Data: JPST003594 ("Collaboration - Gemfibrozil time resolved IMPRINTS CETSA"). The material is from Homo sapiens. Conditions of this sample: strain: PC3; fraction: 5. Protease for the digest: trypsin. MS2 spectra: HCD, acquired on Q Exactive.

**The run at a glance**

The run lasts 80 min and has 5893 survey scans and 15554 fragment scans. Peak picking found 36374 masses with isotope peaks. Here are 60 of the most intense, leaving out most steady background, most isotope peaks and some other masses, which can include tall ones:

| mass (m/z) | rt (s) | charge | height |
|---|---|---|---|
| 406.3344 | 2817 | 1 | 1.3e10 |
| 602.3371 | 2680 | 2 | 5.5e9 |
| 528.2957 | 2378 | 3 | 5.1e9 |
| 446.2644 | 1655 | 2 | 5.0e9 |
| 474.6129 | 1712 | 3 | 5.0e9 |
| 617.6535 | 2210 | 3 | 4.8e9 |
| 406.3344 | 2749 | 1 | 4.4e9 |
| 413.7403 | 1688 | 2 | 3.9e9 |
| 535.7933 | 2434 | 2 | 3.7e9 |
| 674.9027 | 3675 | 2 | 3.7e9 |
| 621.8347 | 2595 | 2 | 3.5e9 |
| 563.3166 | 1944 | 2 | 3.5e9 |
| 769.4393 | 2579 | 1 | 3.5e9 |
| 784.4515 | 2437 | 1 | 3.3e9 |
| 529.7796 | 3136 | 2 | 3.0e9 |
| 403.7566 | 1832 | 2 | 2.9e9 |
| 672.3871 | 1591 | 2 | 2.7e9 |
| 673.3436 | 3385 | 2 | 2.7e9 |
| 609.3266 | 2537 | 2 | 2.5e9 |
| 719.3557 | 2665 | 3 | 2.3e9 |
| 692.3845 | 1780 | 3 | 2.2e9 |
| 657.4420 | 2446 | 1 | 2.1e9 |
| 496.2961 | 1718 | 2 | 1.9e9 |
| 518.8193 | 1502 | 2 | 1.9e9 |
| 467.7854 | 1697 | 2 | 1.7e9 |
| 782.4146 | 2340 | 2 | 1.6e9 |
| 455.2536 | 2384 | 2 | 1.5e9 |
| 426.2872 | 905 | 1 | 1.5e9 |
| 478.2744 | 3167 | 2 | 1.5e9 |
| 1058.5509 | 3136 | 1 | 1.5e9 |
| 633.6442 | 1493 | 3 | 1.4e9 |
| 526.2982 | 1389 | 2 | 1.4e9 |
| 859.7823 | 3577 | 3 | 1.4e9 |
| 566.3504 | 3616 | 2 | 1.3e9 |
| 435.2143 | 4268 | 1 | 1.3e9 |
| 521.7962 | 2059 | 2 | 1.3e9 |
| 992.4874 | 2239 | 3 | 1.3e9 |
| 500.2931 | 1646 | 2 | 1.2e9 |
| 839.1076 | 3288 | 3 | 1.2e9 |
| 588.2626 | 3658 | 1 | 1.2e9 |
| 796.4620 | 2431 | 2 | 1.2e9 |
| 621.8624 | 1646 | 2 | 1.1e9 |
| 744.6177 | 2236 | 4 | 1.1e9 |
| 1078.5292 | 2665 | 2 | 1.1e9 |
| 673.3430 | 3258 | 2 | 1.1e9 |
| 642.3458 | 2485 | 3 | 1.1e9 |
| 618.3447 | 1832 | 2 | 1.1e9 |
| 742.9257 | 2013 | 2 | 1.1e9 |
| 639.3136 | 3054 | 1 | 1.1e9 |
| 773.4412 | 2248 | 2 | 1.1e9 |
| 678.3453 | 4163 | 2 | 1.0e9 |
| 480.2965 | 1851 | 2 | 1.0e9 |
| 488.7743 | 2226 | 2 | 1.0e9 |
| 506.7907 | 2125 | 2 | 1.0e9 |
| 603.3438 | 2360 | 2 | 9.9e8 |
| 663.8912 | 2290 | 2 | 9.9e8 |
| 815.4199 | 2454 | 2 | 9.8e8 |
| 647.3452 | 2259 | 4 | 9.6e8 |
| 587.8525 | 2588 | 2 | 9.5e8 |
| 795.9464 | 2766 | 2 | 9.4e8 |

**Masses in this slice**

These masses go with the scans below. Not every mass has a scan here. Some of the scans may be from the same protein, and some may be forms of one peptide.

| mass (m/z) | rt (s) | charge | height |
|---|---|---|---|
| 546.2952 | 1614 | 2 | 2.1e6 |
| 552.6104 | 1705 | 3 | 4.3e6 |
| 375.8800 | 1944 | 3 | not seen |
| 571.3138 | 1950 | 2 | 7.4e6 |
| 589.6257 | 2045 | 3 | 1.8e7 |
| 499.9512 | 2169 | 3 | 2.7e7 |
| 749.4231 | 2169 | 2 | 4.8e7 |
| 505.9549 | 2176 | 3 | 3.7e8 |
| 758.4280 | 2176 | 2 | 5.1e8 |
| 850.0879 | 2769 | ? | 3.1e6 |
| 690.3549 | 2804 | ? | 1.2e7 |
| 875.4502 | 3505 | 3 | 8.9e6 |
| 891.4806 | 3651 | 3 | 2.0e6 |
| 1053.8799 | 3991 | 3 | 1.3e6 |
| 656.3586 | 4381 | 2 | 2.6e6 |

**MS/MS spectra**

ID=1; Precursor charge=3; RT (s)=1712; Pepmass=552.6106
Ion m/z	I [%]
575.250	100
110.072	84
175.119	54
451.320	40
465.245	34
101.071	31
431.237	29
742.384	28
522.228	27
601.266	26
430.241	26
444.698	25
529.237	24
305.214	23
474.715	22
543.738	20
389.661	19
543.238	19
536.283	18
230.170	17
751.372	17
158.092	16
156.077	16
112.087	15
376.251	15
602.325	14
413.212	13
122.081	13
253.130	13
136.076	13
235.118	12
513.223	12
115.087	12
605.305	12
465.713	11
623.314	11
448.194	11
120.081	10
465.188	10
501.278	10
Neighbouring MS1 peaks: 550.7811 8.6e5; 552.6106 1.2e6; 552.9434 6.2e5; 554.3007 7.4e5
Putative peptide: [+304.2071]-C[+57.0215]ASQVGM[+15.9949]TAPGTR
Match confidence: 0.99
Protein: Calponin-2 (CNN2, Q99439)
Peak identities: imm(Q) (101.071) | imm(R-NH3) (112.087) | y1-NH3+ (158.092) | y1+ (175.119) | tag ion (305.214) | y4-NH3+ (413.212) | y4+ (430.241) | b1+ (465.245) | y5+ (501.278) | b2+ (536.283) | y6+ (602.325) | b3-H2O+ (605.305) | b3+ (623.314) | y8-CH4SO+ (742.384) | b4+ (751.372)

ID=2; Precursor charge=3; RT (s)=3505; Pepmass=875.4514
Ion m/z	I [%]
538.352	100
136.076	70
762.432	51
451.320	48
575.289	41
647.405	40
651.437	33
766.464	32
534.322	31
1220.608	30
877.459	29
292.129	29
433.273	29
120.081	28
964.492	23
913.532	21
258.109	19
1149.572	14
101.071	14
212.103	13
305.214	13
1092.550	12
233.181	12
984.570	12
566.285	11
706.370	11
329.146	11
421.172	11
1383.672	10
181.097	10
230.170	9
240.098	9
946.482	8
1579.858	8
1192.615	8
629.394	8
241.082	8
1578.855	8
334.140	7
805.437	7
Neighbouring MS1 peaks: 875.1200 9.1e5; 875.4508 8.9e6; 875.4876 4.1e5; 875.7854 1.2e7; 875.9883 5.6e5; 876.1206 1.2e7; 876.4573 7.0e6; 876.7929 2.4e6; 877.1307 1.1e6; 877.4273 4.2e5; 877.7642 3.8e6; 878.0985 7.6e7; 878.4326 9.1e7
Putative peptide: [+304.2071]-QTIDN[+0.9840]SQGAYQEAFDISK[+304.2071]
Match confidence: 0.99
Protein: 14-3-3 protein theta (YWHAQ, P27348)
Peak identities: imm(Q) (101.071) | imm(F) (120.081) | imm(Y) (136.076) | internal QE-H2O (240.098) | internal QE (258.109) | internal YQ (292.129) | tag ion (305.214) | internal QEA (329.146) | internal AFD (334.140) | internal YQE (421.172) | b1+ (433.273) | y1+ (451.320) | b2+ (534.322) | y2+ (538.352) | b3-H2O+ (629.394) | b3+ (647.405) | y3+ (651.437) | b4+ (762.432) | y4+ (766.464) | b5+ (877.459) | y5+ (913.532) | b6-H2O+ (946.482) | b6+ (964.492) | y6+ (984.570) | b7+ (1092.550) | b8+ (1149.572) | a9+ (1192.615) | b9+ (1220.608) | b10+ (1383.672)

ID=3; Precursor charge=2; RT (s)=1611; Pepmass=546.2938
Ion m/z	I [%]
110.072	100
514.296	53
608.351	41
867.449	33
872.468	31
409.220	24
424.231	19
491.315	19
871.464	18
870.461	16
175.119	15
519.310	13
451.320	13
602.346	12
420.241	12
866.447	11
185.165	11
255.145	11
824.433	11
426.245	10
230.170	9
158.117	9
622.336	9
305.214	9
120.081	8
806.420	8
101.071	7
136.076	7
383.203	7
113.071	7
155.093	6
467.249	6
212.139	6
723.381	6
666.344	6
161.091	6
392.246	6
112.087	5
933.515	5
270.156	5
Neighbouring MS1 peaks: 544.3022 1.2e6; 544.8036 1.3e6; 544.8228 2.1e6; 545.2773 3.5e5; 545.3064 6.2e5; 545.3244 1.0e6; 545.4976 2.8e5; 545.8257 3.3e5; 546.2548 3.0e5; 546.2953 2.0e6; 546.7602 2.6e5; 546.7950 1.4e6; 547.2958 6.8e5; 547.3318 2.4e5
Putative peptide: [+304.2071]-DVM[+15.9949]PGPR
Match confidence: 0.60
Other possibilities: none of these (prob. 0.40)
Protein: Adhesion G protein-coupled receptor E5 (ADGRE5, P48960), if the peptide is right
Peak identities: imm(R-NH3) (112.087) | y1+ (175.119) | y2-NH3+ (255.145) | tag ion (305.214) | a1+ (392.246) | y4-NH3+ (409.220) | b1+ (420.241) | y4+ (426.245) | a2+ (491.315) | parent-CH4SO++ (514.296) | b2+ (519.310) | b3-CH4SO+ (602.346) | y6-CH4SO+ (608.351) | b3+ (666.344)

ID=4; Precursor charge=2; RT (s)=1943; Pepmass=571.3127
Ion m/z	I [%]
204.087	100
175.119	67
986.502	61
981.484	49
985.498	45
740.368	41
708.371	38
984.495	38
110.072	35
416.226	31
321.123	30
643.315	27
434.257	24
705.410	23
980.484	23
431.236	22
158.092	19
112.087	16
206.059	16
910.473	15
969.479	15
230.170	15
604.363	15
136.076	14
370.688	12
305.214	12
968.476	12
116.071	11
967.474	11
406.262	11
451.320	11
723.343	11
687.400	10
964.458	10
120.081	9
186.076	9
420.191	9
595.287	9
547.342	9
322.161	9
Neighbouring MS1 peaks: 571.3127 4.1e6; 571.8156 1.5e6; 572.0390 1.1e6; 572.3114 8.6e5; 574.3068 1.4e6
Putative peptide: [+304.2071]-ELGTVM[+31.9898]R
Match confidence: 0.90
Protein: Calmodulin-1 (CALM1, P0DP23) (or a close relative)
Peak identities: imm(R-NH3) (112.087) | y1-NH3+ (158.092) | y1+ (175.119) | tag ion (305.214) | y2-NH3+ (321.123) | a1+ (406.262) | y3-NH3+ (420.191) | b1+ (434.257) | b2+ (547.342) | y5+ (595.287) | b3+ (604.363) | b4-H2O+ (687.400) | b4+ (705.410) | y6+ (708.371)

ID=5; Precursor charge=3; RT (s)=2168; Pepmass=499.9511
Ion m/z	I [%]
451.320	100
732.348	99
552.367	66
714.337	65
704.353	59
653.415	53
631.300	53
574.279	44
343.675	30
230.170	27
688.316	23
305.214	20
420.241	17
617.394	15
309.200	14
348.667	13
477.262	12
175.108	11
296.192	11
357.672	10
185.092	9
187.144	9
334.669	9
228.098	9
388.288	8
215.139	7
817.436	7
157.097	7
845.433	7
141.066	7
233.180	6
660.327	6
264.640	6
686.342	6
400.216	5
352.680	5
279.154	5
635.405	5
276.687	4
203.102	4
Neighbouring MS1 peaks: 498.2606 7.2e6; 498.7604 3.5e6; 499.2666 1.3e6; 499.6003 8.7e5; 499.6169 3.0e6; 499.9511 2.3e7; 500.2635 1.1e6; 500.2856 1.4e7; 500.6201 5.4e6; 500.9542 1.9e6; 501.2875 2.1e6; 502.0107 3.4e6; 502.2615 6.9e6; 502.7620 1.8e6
Putative peptide: [+304.2071]-DGD[-18.0106]GTITTK[+304.2071]
Match confidence: 0.90
Protein: Calmodulin-1 (CALM1, P0DP23)
Peak identities: internal TT-CO (175.108) | internal TT-H2O (185.092) | internal TI-CO (187.144) | internal TT (203.102) | internal TI (215.139) | y2++ (276.687) | tag ion (305.214) | b1+ (420.241) | y1+ (451.320) | b2+ (477.262) | y2+ (552.367) | b3+ (574.279) | b4+ (631.300) | y3-H2O+ (635.405) | y3+ (653.415) | a5+ (704.353) | b5-H2O+ (714.337) | b5+ (732.348) | a6+ (817.436) | b6+ (845.433)

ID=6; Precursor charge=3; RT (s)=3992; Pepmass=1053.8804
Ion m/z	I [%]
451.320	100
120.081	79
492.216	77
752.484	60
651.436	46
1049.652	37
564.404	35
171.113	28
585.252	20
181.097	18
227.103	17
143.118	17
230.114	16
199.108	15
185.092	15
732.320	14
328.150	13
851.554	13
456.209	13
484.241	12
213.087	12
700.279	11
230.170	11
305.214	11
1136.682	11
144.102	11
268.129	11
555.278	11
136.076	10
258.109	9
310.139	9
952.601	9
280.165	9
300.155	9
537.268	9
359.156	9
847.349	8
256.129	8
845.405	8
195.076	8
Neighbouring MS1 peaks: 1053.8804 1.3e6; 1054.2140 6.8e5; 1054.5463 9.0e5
Putative peptide: GLETTATYDPETQEFILNSPTVTSIK[+304.2071]
Match confidence: 0.90
Protein: Peroxisomal acyl-coenzyme A oxidase 1 (ACOX1, Q15067)
Peak identities: imm(F) (120.081) | imm(Y) (136.076) | a2+ (143.118) | b2+ (171.113) | internal PT-H2O (181.097) | internal SP (185.092) | internal PT (199.108) | internal DP (213.087) | internal PE (227.103) | internal TQ (230.114) | internal QE (258.109) | b3+ (300.155) | tag ion (305.214) | internal PET-H2O (310.139) | internal PET (328.150) | internal ETQ (359.156) | y1+ (451.320) | internal PETQ (456.209) | b5-H2O+ (484.241) | b6-H2O+ (555.278) | y2+ (564.404) | internal PETQE (585.252) | y3+ (651.436) | internal PETQEF (732.320) | y4+ (752.484) | y5+ (851.554) | y6+ (952.601) | y7+ (1049.652) | y8+ (1136.682)

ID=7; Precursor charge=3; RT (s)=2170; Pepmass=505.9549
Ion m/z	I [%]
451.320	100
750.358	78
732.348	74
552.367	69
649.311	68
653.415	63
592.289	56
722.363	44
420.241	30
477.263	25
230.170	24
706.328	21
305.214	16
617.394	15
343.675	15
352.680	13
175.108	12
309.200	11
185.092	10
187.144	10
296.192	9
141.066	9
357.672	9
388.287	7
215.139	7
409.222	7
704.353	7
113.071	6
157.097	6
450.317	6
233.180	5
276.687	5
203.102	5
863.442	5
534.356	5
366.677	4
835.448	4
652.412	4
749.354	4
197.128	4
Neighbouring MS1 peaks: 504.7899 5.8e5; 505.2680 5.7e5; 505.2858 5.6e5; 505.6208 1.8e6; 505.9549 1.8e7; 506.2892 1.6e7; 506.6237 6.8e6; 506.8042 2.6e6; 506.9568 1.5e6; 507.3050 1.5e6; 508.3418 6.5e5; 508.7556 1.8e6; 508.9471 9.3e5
Against scan 5, this peptide measures about 18.01 Da heavier. Recurring here: that scan's b1+, b2+, y1+, y2+, y2++ and y3+. Shifted by that mass: scan 5's b3+ to 592.289, b4+ to 649.311, b5+ to 750.358, b6+ to 863.442.
Putative peptide: [+304.2071]-DGDGTITTK[+304.2071]
Match confidence: 0.99
Protein: Calmodulin-1 (CALM1, P0DP23)
Peak identities: internal TT-CO (175.108) | internal TT-H2O (185.092) | internal TI-CO (187.144) | internal TI-H2O (197.128) | internal TT (203.102) | internal TI (215.139) | y2++ (276.687) | tag ion (305.214) | b1+ (420.241) | y1+ (451.320) | b2+ (477.263) | y2-H2O+ (534.356) | y2+ (552.367) | b3+ (592.289) | b4+ (649.311) | y3+ (653.415) | a5+ (722.363) | b5-H2O+ (732.348) | b5+ (750.358) | a6+ (835.448) | b6+ (863.442)

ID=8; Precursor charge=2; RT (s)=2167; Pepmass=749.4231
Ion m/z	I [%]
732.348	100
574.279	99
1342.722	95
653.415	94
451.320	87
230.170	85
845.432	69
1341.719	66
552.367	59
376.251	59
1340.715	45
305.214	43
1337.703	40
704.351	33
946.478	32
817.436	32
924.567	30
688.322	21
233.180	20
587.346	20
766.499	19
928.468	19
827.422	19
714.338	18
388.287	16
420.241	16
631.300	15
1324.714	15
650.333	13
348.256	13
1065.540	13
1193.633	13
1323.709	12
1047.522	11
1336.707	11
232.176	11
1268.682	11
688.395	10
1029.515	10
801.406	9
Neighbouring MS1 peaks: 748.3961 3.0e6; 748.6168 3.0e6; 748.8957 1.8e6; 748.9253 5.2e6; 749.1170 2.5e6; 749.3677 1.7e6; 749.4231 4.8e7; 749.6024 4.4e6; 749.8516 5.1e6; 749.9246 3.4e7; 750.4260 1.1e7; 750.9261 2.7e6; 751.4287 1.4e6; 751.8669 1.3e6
The same neutral mass as scan 5, at another charge and at about the same time. The peaks in common include scan 5's b1+, b3+, b4+, b5+, b6+, y1+, y2+ and y3+.
Putative peptide: [+304.2071]-DGD[-18.0106]GTITTK[+304.2071]
Match confidence: 0.85
Other possibilities: none of these (prob. 0.15)
Protein: Calmodulin-1 (CALM1, P0DP23)
Peak identities: tag ion (305.214) | b1+ (420.241) | y1+ (451.320) | y2+ (552.367) | b3+ (574.279) | b4+ (631.300) | y3+ (653.415) | a5+ (704.351) | b5-H2O+ (714.338) | b5+ (732.348) | y4+ (766.499) | a6+ (817.436) | b6-H2O+ (827.422) | b6+ (845.432) | y6+ (924.567) | b7-H2O+ (928.468) | b7+ (946.478) | b8-H2O+ (1029.515) | b8+ (1047.522)

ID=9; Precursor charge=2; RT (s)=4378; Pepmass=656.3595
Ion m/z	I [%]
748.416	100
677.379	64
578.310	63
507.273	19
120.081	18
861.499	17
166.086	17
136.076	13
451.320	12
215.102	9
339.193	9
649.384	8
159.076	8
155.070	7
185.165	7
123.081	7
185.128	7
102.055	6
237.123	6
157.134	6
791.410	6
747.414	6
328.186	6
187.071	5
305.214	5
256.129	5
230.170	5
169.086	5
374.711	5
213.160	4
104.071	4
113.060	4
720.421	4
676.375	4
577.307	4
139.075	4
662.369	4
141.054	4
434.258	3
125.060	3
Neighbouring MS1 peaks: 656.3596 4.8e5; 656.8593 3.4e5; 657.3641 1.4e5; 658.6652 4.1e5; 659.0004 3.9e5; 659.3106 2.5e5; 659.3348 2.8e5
Putative peptide: [+304.2071]-SDAVALVDAF
Match confidence: 0.99
Protein: Peroxisomal acyl-coenzyme A oxidase 1 (ACOX1, Q15067)
Peak identities: imm(F) (120.081) | internal AL-CO (157.134) | internal DA-CO (159.076) | y1+ (166.086) | internal AL (185.128) | internal LV-CO (185.165) | internal DA (187.071) | internal LV (213.160) | internal VD (215.102) | y2+ (237.123) | tag ion (305.214) | internal LVD (328.186) | b2+ (507.273) | b3+ (578.310) | a4+ (649.384) | b4+ (677.379) | a5+ (720.421) | b5+ (748.416) | b6+ (861.499)

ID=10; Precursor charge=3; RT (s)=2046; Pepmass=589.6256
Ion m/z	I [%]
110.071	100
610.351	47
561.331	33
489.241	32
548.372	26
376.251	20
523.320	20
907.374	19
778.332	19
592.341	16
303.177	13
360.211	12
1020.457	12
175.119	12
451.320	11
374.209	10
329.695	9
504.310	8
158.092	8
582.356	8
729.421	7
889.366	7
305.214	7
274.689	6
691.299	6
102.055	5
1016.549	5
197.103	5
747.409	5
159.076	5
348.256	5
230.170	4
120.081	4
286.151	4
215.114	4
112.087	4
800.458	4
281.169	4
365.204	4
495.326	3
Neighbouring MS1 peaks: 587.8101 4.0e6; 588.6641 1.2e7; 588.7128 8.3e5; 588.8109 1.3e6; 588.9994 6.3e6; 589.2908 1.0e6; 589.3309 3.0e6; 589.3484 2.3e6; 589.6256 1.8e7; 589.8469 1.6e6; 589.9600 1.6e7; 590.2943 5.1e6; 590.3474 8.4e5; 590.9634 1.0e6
Putative peptide: [+304.2071]-AFSHLESSDGEAGR
Match confidence: 0.99
Protein: Adhesion G protein-coupled receptor E5 (ADGRE5, P48960)
Peak identities: imm(E) (102.055) | imm(H) (110.071) | imm(R-NH3) (112.087) | imm(F) (120.081) | y1-NH3+ (158.092) | y1+ (175.119) | y2-NH3+ (215.114) | y3-NH3+ (286.151) | y3+ (303.177) | tag ion (305.214) | a1+ (348.256) | b4-H2O++ (365.204) | b4++ (374.209) | b1+ (376.251) | y5+ (489.241) | a2+ (495.326) | b2+ (523.320) | a3+ (582.356) | b3-H2O+ (592.341) | b3+ (610.351) | y7+ (691.299) | b4+ (747.409) | y8+ (778.332) | y9-H2O+ (889.366) | y9+ (907.374) | y10+ (1020.457)

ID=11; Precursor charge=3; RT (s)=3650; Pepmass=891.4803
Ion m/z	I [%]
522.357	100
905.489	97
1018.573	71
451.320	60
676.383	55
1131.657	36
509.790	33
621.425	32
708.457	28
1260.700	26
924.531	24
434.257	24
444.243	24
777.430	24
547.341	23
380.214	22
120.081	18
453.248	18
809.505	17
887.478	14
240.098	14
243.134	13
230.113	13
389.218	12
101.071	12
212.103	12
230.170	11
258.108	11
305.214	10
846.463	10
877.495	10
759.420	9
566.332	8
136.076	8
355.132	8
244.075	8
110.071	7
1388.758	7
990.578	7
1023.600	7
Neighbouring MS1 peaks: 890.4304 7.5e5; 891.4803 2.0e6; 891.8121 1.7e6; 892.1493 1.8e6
Putative peptide: [+304.2071]-ELETQLLEQC[+57.0215]TVDTSVAK[+304.2071]
Match confidence: 0.99
Protein: Actin-related protein 10 (ACTR10, Q9NZ32)
Peak identities: imm(Q) (101.071) | internal TQ-H2O (212.103) | internal TQ (230.113) | internal EQ-H2O (240.098) | internal LE (243.134) | internal EQ (258.108) | tag ion (305.214) | b1+ (434.257) | y1+ (451.320) | y2+ (522.357) | b2+ (547.341) | y3+ (621.425) | b3+ (676.383) | y4+ (708.457) | b4-H2O+ (759.420) | b4+ (777.430) | y5+ (809.505) | a5+ (877.495) | b5-H2O+ (887.478) | b5+ (905.489) | y6+ (924.531) | a6+ (990.578) | b6+ (1018.573) | y7+ (1023.600) | b7+ (1131.657) | b8+ (1260.700) | b9+ (1388.758)

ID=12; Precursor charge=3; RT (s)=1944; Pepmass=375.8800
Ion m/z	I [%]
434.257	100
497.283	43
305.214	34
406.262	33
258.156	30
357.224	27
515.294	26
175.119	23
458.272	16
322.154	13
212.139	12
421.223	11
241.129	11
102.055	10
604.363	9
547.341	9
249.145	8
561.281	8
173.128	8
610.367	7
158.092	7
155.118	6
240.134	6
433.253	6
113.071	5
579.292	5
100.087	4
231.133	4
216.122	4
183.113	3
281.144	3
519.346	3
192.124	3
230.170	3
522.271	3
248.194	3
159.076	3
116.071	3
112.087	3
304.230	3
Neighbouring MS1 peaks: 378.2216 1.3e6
Relative to scan 4, this peptide measures about 15.99 Da lighter. The peaks in common include scan 4's b1+, b2+, b3+ and y1+. Shifted by that mass: that scan's y5+ to 579.292.
Putative peptide: [+304.2071]-ELGTVM[+15.9949]R
Match confidence: 0.99
Protein: Calmodulin-1 (CALM1, P0DP23) (or a close relative)
Peak identities: imm(E) (102.055) | imm(R-NH3) (112.087) | y1-NH3+ (158.092) | internal GT (159.076) | y1+ (175.119) | y2-CH4SO+ (258.156) | y5-H2O++ (281.144) | tag ion (305.214) | y2+ (322.154) | y3-CH4SO+ (357.224) | a1+ (406.262) | y3+ (421.223) | b1+ (434.257) | y4-CH4SO+ (458.272) | y5-CH4SO+ (515.294) | a2+ (519.346) | y4+ (522.271) | b2+ (547.341) | y5-H2O+ (561.281) | y5+ (579.292) | b3+ (604.363)

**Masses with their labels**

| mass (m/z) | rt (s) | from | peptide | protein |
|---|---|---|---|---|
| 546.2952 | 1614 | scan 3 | [+304.2071]-DVM[+15.9949]PGPR (uncertain) | ADGRE5, if the peptide is right |
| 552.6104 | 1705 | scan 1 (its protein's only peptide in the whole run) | [+304.2071]-C[+57.0215]ASQVGM[+15.9949]TAPGTR | CNN2 (rests on one peptide) |
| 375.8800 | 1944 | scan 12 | [+304.2071]-ELGTVM[+15.9949]R | CALM1 (or a close relative) |
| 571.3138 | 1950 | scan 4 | [+304.2071]-ELGTVM[+31.9898]R | CALM1 (or a close relative) |
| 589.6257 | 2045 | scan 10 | [+304.2071]-AFSHLESSDGEAGR | ADGRE5 |
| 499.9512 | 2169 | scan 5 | [+304.2071]-DGD[-18.0106]GTITTK[+304.2071] | CALM1 |
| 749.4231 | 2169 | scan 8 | [+304.2071]-DGD[-18.0106]GTITTK[+304.2071] | CALM1 |
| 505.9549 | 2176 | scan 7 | [+304.2071]-DGDGTITTK[+304.2071] | CALM1 |
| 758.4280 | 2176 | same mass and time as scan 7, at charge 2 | [+304.2071]-DGDGTITTK[+304.2071] | CALM1 |
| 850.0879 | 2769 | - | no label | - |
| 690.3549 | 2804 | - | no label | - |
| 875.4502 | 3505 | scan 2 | [+304.2071]-QTIDN[+0.9840]SQGAYQEAFDISK[+304.2071] | YWHAQ |
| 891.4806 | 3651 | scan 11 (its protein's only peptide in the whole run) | [+304.2071]-ELETQLLEQC[+57.0215]TVDTSVAK[+304.2071] | ACTR10 (rests on one peptide) |
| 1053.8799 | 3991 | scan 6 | GLETTATYDPETQEFILNSPTVTSIK[+304.2071] | ACOX1 |
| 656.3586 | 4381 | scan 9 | [+304.2071]-SDAVALVDAF | ACOX1 |

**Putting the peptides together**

- Scans 4, 5, 7, 8 and 12: 2 peptides of Calmodulin-1 (CALM1, P0DP23). These scans cover residues 23-38 of its 149 residues. 1 of the peptides could also come from a close relative.
- Scans 6 and 9: 2 peptides of Peroxisomal acyl-coenzyme A oxidase 1 (ACOX1, Q15067). These scans cover residues 149-174 and 601-610 of its 660 residues.